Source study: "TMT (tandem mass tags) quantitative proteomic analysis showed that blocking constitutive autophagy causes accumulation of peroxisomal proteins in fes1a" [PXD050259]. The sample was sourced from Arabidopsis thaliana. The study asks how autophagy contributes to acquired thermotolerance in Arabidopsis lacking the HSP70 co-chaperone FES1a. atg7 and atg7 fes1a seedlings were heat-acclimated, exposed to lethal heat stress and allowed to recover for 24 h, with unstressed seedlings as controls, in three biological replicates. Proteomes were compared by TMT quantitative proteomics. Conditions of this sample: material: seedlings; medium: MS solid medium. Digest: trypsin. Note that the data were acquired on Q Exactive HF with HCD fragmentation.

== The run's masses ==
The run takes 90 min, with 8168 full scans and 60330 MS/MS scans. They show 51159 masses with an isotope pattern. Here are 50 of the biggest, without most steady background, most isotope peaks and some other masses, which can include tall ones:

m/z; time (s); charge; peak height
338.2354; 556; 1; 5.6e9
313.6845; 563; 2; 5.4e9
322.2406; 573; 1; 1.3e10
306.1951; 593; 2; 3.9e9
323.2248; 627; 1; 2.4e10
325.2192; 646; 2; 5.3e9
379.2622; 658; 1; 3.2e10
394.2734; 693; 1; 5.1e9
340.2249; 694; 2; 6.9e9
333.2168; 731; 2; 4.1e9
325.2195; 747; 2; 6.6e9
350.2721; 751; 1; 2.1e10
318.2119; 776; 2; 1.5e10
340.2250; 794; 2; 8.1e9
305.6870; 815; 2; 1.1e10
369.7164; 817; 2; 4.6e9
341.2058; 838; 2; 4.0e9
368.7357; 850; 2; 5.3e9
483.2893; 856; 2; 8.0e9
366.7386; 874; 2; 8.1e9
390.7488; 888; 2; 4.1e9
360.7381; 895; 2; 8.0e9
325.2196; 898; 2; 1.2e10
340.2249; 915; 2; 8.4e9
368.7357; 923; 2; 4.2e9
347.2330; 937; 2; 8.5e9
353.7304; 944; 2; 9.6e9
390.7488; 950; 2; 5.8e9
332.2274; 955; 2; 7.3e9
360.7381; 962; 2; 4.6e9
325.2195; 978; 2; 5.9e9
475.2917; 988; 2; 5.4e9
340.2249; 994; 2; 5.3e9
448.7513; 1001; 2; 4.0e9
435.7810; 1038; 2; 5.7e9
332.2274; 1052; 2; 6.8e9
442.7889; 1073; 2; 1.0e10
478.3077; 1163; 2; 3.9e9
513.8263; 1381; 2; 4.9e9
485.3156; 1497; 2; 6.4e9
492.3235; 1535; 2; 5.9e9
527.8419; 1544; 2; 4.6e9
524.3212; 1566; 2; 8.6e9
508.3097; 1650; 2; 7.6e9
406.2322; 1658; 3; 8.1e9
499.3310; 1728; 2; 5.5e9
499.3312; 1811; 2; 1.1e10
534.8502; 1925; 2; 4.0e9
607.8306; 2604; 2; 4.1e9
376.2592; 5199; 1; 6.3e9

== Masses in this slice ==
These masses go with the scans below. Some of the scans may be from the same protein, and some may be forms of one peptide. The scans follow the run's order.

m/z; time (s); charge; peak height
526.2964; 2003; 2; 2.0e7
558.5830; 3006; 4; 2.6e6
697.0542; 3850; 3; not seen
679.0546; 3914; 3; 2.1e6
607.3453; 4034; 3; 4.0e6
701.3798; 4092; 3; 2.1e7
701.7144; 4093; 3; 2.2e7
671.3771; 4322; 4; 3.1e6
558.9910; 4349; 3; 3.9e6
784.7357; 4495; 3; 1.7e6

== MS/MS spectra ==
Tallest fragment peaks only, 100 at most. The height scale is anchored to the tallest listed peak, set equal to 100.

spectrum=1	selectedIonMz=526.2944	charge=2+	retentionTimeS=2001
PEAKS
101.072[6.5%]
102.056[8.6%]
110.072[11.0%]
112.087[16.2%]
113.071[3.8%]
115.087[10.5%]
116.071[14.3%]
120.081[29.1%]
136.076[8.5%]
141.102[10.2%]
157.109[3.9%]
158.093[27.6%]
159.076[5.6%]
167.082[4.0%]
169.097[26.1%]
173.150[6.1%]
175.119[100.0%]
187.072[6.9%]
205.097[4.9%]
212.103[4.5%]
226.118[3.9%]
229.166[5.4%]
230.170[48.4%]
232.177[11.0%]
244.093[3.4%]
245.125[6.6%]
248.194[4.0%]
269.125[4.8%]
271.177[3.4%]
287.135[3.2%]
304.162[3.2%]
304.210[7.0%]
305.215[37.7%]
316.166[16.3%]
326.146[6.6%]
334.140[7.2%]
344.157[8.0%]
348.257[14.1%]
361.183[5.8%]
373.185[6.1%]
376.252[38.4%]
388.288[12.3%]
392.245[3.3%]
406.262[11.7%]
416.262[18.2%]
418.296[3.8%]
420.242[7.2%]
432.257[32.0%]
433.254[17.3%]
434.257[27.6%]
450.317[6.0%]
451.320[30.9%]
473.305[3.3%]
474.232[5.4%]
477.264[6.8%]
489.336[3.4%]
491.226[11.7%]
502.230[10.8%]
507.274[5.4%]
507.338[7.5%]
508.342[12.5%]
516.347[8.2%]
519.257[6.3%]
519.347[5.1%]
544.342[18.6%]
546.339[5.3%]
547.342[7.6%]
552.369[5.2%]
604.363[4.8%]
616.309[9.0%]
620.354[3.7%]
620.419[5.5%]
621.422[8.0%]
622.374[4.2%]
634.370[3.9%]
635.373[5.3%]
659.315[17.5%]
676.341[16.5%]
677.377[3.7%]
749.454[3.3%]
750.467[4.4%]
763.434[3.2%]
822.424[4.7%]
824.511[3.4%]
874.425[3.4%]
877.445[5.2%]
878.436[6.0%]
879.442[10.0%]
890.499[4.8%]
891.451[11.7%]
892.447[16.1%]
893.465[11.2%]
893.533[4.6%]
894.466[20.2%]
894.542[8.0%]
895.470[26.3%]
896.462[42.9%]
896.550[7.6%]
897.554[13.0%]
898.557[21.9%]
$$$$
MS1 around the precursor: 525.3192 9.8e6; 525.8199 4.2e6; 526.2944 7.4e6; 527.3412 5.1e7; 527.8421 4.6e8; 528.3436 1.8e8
Fragment matches:
175.119  y1 +R
304.162  y2 +E
361.183  y3 +G
676.341  y6 +PAF
376.252  b1 +[TMTpro]-A
473.305  b2 +P
544.342  b3 +A
157.109  y1-18
158.093  y1-17
287.135  y2-17
344.157  y3-17
491.226  y4-17
659.315  y6-17
348.257  a1
516.347  a3
316.166  int. PAF
334.140  int. FGE
373.185  int. PAFG
502.230  int. PAFGE
102.056  imm. E
112.087  imm. R-17
120.081  imm. F
305.215  cleaved tag
Interpretation: [TMTpro]-APAFGER
Posterior probability: 90%
Not ruled out: none found

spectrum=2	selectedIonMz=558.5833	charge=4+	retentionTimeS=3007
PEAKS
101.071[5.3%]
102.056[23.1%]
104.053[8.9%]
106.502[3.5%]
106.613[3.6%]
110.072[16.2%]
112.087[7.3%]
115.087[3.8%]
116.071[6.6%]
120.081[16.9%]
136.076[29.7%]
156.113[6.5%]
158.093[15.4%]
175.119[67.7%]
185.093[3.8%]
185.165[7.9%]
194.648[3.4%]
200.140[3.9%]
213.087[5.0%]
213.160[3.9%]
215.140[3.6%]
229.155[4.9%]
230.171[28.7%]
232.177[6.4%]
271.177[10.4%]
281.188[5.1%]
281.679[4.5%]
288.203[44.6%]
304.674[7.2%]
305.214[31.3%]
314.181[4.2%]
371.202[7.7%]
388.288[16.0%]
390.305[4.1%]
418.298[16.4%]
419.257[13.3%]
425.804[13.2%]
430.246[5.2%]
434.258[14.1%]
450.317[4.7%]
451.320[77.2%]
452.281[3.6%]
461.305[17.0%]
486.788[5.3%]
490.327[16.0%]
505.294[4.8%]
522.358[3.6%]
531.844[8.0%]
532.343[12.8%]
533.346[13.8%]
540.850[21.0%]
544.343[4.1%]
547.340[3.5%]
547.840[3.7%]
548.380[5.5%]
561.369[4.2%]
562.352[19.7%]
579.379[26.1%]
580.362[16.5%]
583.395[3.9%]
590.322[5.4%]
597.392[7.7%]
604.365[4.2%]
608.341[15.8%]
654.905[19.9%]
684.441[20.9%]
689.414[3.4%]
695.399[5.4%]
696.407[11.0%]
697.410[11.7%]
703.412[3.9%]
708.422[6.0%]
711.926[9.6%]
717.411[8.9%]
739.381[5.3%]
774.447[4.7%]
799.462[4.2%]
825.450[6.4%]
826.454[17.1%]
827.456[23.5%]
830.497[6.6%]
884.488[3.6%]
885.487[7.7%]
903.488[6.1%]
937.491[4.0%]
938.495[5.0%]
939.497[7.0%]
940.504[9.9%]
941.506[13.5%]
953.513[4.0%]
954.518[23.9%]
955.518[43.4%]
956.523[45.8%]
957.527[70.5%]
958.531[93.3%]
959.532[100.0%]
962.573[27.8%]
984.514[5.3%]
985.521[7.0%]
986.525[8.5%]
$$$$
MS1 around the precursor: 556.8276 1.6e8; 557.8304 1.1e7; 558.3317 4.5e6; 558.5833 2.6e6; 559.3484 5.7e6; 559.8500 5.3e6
Fragment matches:
451.320  y1 +K[TMTpro]
579.379  y2 +Q
708.422  y3 +E
418.298  b1 +[TMTpro]-I
425.804  b2^2 +K[TMTpro]
490.327  b3^2 +E
540.850  b4^2 +T
597.392  b5^2 +L
654.905  b6^2 +D
711.926  b7^2 +N
561.369  y2-18
562.352  y2-17
281.679  y2-17^2
531.844  b4-18^2
703.412  b7-17^2
390.305  a1
101.071  imm. Q
102.056  imm. E
305.214  cleaved tag
Interpretation: [TMTpro]-IK[TMTpro]ETLDNTEQK[TMTpro]
Posterior probability: 99%
Not ruled out: none found

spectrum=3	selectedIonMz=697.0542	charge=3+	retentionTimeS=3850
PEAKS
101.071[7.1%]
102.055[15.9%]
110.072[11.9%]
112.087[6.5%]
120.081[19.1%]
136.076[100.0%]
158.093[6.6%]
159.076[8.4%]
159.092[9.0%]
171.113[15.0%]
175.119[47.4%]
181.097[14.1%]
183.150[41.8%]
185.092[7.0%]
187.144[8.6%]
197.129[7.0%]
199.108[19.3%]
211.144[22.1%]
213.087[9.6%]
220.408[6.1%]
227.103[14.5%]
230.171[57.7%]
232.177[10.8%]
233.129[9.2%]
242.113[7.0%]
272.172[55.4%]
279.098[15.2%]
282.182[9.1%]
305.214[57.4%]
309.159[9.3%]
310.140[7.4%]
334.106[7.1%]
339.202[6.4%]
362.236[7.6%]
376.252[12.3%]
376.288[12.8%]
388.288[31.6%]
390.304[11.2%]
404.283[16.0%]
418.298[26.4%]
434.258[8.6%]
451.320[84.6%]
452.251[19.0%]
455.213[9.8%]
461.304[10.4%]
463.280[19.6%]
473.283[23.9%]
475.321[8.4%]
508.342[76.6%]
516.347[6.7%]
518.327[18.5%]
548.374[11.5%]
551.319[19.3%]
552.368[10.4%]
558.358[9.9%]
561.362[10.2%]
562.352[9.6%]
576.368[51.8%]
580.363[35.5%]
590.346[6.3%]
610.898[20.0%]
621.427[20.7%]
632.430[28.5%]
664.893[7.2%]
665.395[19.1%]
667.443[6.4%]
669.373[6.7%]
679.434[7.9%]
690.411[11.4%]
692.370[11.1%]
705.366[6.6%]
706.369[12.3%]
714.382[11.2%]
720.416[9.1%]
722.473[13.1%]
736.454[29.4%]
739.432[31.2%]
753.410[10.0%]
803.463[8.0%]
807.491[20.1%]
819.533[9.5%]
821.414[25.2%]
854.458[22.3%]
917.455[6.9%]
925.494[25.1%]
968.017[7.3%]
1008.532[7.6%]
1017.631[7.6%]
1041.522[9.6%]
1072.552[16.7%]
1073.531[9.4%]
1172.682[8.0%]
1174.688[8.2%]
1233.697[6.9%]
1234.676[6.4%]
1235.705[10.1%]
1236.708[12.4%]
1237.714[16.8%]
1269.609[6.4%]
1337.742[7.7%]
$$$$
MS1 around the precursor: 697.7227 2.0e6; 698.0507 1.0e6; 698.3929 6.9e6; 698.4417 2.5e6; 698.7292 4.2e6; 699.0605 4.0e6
Fragment matches:
451.320  y1 +K[TMTpro]
580.363  y2 +E
679.434  y3 +V
736.454  y4 +G
807.491  y5 +A
1017.631  y7 +PL
1235.705  y9 +AM[Oxidation]
376.252  b1 +[TMTpro]-A
463.280  b2 +S
576.368  b3 +I
739.432  b4 +Y
854.458  b5 +N[Deamidated]
925.494  b6 +A
562.352  y2-18
558.358  b3-18
1008.532  b7-64
548.374  a3
282.182  int. PLA
334.106  int. N[Deamidated]AM[Oxidation]
339.202  int. PLAG
102.055  imm. E
136.076  imm. Y
305.214  cleaved tag
1236.708  y9 13C
1237.714  y9 13C2
Interpretation: [TMTpro]-ASIYN[Deamidated]AM[Oxidation]PLAGVEK[TMTpro]
Posterior probability: 90%
Not ruled out: none found

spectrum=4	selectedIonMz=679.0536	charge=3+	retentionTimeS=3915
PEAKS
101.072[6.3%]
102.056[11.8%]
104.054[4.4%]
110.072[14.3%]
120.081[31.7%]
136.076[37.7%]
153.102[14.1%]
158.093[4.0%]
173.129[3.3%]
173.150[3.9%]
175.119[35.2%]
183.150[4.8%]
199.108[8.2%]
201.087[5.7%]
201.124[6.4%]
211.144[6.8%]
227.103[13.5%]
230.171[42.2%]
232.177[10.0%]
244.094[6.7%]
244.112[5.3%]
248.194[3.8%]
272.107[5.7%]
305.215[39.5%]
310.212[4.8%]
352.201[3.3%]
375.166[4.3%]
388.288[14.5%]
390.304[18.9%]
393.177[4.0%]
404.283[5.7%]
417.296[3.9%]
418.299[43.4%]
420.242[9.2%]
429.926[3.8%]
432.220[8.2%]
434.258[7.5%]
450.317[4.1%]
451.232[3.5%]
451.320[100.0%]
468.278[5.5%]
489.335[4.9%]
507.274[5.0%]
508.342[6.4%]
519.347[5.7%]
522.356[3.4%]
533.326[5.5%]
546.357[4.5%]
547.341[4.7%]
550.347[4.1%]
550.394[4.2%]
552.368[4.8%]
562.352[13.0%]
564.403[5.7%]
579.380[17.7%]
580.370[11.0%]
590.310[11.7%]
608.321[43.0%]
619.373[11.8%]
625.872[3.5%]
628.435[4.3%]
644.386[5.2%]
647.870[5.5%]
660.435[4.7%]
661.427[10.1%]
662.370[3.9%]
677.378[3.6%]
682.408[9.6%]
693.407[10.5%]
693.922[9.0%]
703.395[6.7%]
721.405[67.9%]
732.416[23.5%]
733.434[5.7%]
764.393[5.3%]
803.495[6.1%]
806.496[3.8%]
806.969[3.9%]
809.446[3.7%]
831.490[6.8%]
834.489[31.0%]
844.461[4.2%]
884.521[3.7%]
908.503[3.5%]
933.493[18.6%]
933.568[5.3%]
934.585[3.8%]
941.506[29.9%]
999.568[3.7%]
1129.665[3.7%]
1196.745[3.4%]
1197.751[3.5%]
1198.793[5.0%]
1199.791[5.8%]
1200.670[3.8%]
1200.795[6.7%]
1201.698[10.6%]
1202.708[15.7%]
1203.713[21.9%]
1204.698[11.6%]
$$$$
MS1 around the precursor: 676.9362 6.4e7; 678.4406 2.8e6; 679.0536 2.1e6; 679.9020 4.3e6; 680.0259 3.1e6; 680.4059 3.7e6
Fragment matches:
451.320  y1 +K[TMTpro]
579.380  y2 +Q
884.521  y5 +GFT
420.242  b1 +[TMTpro]-D
507.274  b2 +S
608.321  b3 +T
721.405  b4 +L
834.489  b5 +I
562.352  y2-17
647.870  y9-18^2
590.310  b3-18
703.395  b4-18
693.407  a4
806.496  a5
101.072  imm. Q
120.081  imm. F
305.215  cleaved tag
Interpretation: [TMTpro]-DSTLIVTN[Deamidated]GFTQK[TMTpro] with an M+2 precursor
Posterior probability: 90%
Not ruled out: none found

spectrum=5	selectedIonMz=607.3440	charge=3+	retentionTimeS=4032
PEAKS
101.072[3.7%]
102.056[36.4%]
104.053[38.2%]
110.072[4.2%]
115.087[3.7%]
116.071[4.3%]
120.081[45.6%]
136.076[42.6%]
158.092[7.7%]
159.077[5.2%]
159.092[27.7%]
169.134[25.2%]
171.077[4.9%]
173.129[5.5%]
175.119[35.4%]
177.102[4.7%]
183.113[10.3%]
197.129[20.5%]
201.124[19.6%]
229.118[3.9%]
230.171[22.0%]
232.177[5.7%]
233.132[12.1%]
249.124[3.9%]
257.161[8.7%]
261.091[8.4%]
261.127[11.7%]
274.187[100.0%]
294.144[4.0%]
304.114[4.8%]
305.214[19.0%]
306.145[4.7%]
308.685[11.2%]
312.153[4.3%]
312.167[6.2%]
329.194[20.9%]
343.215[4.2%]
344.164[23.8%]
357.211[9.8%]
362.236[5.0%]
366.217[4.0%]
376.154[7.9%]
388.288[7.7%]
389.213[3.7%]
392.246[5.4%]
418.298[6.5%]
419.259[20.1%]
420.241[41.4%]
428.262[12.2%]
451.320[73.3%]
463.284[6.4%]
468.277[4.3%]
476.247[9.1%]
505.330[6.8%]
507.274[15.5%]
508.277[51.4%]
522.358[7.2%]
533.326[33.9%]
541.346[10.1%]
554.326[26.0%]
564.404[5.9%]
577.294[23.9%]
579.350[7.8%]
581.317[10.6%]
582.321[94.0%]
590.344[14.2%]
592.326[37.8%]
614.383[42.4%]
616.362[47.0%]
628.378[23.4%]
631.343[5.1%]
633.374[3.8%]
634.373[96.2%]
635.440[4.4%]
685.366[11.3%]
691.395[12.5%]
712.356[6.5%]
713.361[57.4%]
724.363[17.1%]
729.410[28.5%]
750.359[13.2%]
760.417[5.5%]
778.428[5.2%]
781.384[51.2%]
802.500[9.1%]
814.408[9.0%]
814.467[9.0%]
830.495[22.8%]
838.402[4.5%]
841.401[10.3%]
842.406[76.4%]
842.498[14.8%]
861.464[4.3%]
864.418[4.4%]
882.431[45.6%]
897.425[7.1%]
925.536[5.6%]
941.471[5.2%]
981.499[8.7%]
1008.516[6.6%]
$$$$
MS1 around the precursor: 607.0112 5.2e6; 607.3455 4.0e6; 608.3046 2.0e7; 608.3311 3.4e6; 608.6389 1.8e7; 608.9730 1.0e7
Fragment matches:
451.320  y1 +K[TMTpro]
614.383  y2 +Y
729.410  y3 +D
842.498  y4 +L
420.241  b1 +[TMTpro]-D
533.326  b2 +I
634.373  b3 +T
830.495  b5 +PV
925.536  y5-64
691.395  y9-18^2
616.362  b3-18
392.246  a1
505.330  a2
802.500  a5
344.164  int. PVM[Oxidation]
376.154  int. M[Oxidation]LD
104.053  imm. M
136.076  imm. Y
305.214  cleaved tag
Interpretation: [TMTpro]-DITPVM[Oxidation]LDYK[TMTpro] with an M+1 precursor
Posterior probability: 99%
Not ruled out: none found

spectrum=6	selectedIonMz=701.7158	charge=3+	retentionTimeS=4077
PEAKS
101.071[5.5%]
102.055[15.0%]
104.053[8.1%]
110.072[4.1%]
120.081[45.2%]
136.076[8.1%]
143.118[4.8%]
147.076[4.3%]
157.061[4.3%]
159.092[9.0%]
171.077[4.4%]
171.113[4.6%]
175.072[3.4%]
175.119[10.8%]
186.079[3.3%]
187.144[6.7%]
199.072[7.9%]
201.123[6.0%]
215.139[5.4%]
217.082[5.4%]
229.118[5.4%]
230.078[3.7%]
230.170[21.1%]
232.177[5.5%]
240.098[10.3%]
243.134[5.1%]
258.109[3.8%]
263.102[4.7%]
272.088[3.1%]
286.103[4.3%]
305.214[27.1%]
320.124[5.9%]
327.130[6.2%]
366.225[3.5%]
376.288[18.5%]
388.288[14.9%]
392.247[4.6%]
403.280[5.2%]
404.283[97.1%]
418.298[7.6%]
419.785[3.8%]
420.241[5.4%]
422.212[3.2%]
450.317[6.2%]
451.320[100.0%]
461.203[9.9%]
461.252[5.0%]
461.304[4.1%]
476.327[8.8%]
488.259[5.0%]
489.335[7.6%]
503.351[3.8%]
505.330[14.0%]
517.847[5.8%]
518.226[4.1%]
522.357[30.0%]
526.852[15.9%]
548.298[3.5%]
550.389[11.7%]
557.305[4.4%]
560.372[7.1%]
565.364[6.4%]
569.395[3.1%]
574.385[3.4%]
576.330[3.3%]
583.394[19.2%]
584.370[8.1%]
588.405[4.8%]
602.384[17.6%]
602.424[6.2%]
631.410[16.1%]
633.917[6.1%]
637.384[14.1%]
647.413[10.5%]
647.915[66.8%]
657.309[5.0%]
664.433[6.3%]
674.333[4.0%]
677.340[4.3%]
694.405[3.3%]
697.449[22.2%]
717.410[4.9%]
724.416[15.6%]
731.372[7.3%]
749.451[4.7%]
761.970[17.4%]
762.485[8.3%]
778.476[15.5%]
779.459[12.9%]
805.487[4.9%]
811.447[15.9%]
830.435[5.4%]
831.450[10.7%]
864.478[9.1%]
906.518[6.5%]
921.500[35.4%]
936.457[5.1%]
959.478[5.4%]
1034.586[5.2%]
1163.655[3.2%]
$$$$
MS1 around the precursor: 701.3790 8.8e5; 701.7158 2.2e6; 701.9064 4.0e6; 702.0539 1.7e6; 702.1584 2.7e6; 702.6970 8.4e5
Fragment matches:
451.320  y1 +K[TMTpro]
522.357  y2 +A
637.384  y3 +D
724.416  y4 +S
811.447  y5 +S
677.340  y10^2
404.283  b1 +[TMTpro]-V
602.384  b3 +PT
749.451  b4 +F
864.478  b5 +D
921.500  b6 +G
1034.586  b7 +L
505.330  y2-17
461.252  y6-18^2
584.370  b3-18
376.288  a1
574.385  a3
143.118  int. GL-28
147.076  int. SS-28
157.061  int. SS-18
171.113  int. GL
175.072  int. SS
215.139  int. LE-28
240.098  int. EQ-18
243.134  int. LE
258.109  int. EQ
263.102  int. FD
320.124  int. FDG
461.203  int. PTFD
518.226  int. PTFDG
101.071  imm. Q
102.055  imm. E
120.081  imm. F
305.214  cleaved tag
Interpretation: [TMTpro]-VPTFDGLEQSSDAK[TMTpro] with an M+1 precursor
Posterior probability: 99%
Not ruled out: none found

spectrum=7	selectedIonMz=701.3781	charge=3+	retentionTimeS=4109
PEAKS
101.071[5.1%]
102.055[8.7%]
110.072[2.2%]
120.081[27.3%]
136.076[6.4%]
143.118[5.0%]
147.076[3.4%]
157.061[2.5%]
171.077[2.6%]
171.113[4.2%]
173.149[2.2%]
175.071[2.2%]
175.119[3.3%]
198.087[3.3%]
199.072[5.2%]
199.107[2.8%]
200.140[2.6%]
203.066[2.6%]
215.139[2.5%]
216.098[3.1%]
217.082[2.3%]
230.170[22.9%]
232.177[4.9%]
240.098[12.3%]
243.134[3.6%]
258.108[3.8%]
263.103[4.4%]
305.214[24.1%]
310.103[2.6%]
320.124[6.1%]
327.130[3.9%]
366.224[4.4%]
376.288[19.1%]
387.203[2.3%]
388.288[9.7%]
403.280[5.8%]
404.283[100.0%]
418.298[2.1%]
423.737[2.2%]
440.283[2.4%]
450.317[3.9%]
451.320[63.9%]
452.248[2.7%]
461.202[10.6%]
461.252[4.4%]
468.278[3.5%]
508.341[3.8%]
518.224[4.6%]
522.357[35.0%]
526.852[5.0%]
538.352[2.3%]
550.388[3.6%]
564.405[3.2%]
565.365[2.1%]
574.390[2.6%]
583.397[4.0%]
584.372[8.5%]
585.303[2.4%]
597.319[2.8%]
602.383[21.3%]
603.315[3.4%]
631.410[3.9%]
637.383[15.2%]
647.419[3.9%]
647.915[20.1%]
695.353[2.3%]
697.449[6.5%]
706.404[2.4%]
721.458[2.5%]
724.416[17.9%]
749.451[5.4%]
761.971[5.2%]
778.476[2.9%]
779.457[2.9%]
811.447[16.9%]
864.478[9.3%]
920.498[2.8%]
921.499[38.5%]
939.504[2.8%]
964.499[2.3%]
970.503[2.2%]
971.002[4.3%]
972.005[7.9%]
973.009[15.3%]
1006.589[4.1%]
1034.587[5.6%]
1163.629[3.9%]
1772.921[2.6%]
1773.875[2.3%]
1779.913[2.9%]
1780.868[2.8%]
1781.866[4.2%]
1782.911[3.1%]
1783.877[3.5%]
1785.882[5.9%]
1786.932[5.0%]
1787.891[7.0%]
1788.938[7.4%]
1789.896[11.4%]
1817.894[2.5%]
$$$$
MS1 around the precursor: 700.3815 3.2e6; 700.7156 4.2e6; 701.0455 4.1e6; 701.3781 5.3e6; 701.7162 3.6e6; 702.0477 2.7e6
Fragment matches:
451.320  y1 +K[TMTpro]
522.357  y2 +A
637.383  y3 +D
724.416  y4 +S
811.447  y5 +S
939.504  y6 +Q
404.283  b1 +[TMTpro]-V
602.383  b3 +PT
749.451  b4 +F
864.478  b5 +D
921.499  b6 +G
1034.587  b7 +L
1163.629  b8 +E
706.404  y4-18
461.252  y6-18^2
584.372  b3-18
376.288  a1
574.390  a3
721.458  a4
1006.589  a7
143.118  int. GL-28
147.076  int. SS-28
157.061  int. SS-18
171.113  int. GL
175.071  int. SS
198.087  int. QS-18
199.107  int. PT
203.066  int. SD
215.139  int. LE-28
216.098  int. QS
240.098  int. EQ-18
243.134  int. LE
258.108  int. EQ
263.103  int. FD
320.124  int. FDG
461.202  int. PTFD
518.224  int. PTFDG
101.071  imm. Q
102.055  imm. E
120.081  imm. F
305.214  cleaved tag
Interpretation: [TMTpro]-VPTFDGLEQSSDAK[TMTpro]
Posterior probability: 99%
Not ruled out: none found

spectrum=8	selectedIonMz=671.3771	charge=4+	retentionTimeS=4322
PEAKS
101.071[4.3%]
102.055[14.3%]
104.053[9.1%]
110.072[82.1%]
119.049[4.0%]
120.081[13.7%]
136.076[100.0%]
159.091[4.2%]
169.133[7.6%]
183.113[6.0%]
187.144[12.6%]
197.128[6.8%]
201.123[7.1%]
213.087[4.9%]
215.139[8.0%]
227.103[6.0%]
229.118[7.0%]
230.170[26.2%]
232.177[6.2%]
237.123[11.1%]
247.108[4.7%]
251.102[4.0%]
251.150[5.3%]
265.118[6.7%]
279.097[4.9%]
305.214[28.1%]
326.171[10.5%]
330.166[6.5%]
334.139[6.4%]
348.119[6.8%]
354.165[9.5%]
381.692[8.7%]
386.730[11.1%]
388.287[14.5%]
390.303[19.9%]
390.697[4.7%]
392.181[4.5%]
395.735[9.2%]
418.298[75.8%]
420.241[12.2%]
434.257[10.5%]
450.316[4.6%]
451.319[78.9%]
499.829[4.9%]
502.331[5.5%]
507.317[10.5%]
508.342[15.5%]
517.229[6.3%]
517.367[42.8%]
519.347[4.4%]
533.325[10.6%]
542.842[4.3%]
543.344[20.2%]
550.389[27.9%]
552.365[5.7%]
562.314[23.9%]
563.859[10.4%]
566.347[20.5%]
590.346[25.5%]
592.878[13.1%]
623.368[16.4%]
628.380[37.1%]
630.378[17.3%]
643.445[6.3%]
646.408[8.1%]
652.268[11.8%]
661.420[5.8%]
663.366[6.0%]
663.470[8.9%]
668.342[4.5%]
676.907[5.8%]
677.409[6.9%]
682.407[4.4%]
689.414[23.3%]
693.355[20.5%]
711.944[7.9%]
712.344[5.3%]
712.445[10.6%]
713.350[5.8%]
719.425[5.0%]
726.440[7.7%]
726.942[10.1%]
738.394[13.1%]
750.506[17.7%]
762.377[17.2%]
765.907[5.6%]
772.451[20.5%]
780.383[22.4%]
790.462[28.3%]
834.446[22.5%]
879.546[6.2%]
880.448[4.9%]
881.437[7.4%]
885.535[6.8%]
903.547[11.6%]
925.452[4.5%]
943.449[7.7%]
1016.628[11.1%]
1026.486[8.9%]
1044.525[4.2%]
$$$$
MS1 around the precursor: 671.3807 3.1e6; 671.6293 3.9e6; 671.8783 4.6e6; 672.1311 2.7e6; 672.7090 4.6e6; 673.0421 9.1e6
Fragment matches: -
Interpretation: no peptide assigned

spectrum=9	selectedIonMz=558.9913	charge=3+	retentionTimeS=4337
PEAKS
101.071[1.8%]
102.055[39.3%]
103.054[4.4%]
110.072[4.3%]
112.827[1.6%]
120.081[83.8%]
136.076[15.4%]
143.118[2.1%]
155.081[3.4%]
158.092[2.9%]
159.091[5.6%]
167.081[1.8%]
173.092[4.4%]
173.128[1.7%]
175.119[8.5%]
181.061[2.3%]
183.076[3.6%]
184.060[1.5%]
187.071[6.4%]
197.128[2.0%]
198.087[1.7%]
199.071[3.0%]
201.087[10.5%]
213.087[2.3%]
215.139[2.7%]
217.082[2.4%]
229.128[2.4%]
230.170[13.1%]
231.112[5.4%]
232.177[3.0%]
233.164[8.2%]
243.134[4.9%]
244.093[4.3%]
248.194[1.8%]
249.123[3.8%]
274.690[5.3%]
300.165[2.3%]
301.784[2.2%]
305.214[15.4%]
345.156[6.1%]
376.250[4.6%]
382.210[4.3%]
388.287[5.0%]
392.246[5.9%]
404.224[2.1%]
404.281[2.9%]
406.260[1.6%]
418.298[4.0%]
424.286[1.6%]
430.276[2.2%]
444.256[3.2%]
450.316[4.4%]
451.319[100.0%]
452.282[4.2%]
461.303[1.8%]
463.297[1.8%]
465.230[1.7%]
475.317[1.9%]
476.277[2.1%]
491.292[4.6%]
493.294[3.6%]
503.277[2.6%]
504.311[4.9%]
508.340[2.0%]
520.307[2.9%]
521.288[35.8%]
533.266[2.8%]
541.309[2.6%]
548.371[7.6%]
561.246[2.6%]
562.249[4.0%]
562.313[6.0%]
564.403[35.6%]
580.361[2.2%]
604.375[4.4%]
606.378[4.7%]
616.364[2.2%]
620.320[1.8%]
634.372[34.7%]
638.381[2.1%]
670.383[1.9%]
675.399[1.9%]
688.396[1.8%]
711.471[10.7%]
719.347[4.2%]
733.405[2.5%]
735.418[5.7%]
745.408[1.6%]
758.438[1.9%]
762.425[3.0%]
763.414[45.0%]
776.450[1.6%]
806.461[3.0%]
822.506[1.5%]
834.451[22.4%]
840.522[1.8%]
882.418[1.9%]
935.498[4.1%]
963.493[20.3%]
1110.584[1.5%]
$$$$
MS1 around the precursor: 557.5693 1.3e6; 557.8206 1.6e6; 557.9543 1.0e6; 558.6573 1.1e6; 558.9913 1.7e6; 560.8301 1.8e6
Fragment matches:
451.319  y1 +K[TMTpro]
564.403  y2 +I
711.471  y3 +F
392.246  b1 +[TMTpro]-S
521.288  b2 +E
634.372  b3 +L
763.414  b4 +E
834.451  b5 +A
963.493  b6 +E
822.506  y4-18
503.277  b2-18
616.364  b3-18
745.408  b4-18
493.294  a2
606.378  a3
735.418  a4
806.461  a5
935.498  a6
173.092  int. EA-28
183.076  int. EA-18
201.087  int. EA
215.139  int. EL-28
243.134  int. EL
102.055  imm. E
120.081  imm. F
305.214  cleaved tag
Interpretation: [TMTpro]-SELEAEFIK[TMTpro] with an M+1 precursor
Posterior probability: 99%
Not ruled out: none found

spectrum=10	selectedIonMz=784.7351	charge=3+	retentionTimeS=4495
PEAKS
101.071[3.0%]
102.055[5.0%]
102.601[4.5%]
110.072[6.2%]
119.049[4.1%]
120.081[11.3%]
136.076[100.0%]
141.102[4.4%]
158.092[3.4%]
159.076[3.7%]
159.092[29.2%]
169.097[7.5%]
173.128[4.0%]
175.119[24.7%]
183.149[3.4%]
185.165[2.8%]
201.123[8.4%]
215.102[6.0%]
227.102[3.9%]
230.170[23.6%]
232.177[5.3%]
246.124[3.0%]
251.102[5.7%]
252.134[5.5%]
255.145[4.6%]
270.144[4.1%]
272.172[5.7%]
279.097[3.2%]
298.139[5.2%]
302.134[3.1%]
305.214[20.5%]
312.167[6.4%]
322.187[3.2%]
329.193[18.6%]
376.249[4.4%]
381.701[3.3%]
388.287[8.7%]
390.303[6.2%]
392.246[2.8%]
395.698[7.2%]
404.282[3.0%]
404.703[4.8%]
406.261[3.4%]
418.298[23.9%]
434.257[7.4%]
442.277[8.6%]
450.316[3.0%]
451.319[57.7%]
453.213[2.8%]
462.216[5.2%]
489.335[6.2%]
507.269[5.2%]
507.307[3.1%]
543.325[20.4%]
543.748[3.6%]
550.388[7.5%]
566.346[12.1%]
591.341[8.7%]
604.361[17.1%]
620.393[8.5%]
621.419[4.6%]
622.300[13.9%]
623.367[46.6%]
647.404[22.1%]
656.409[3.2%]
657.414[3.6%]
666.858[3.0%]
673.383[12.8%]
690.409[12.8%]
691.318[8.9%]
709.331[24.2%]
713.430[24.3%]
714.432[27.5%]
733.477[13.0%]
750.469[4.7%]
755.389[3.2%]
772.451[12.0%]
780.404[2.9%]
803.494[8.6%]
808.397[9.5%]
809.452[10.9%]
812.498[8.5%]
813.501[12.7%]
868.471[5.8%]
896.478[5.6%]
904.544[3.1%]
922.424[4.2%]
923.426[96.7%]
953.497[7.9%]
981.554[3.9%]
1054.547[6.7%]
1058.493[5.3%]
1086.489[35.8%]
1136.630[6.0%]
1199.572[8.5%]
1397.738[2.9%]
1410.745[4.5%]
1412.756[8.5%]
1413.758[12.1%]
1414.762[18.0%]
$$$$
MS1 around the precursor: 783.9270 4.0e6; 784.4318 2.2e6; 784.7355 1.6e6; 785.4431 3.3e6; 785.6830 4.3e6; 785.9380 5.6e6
Fragment matches:
451.319  y1 +K[TMTpro]
566.346  y2 +D
623.367  y3 +G
809.452  y4 +W
896.478  y5 +S
953.497  y6 +G
1054.547  y7 +T
392.246  b1 +[TMTpro]-S
507.269  b2 +D
622.300  b3 +D
709.331  b4 +S
808.397  b5 +V
923.426  b6 +D
1086.489  b7 +Y
1199.572  b8 +I
691.318  b4-18
780.404  a5
1058.493  a7
159.076  int. TG
173.128  int. VT-28
201.123  int. VT
215.102  int. VD
251.102  int. DY-28
279.097  int. DY
302.134  int. DSV
136.076  imm. Y
159.092  imm. W
305.214  cleaved tag
Interpretation: [TMTpro]-SDDSVDYIVTGSWGDK[TMTpro]
Posterior probability: 99%
Not ruled out: none found

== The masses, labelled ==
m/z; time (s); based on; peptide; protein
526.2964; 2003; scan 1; [TMTpro]-APAFGER; CPN60B4
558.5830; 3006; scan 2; [TMTpro]-IK[TMTpro]ETLDNTEQK[TMTpro]; CPN60B4
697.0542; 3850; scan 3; [TMTpro]-ASIYN[Deamidated]AM[Oxidation]PLAGVEK[TMTpro]; PSAT2 (or a close relative)
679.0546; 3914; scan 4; [TMTpro]-DSTLIVTN[Deamidated]GFTQK[TMTpro] with an M+2 precursor; CPN60B4
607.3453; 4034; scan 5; [TMTpro]-DITPVM[Oxidation]LDYK[TMTpro] with an M+1 precursor; PSAT2 (or a close relative)
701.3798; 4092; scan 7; [TMTpro]-VPTFDGLEQSSDAK[TMTpro]; PSAT2
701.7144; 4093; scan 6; [TMTpro]-VPTFDGLEQSSDAK[TMTpro] with an M+1 precursor; PSAT2
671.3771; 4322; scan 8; not assigned; -
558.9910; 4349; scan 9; [TMTpro]-SELEAEFIK[TMTpro] with an M+1 precursor; PSAT2 (or a close relative)
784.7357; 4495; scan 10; [TMTpro]-SDDSVDYIVTGSWGDK[TMTpro]; PSAT2

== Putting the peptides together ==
- Scans 1, 2 and 4: 3 peptides of Chaperonin 60 subunit beta 4, chloroplastic (CPN60B4, Q9C667). These scans cover residues 316-322, 366-378 and 467-477 of its 611 residues.
- Scans 3, 5, 6, 7, 9 and 10: 5 peptides of Phosphoserine aminotransferase 2, chloroplastic (PSAT2, Q9SHP0). These scans cover residues 149-164, 189-202, 279-288, 367-375 and 396-409 of its 422 residues. 3 of the peptides could also come from a close relative.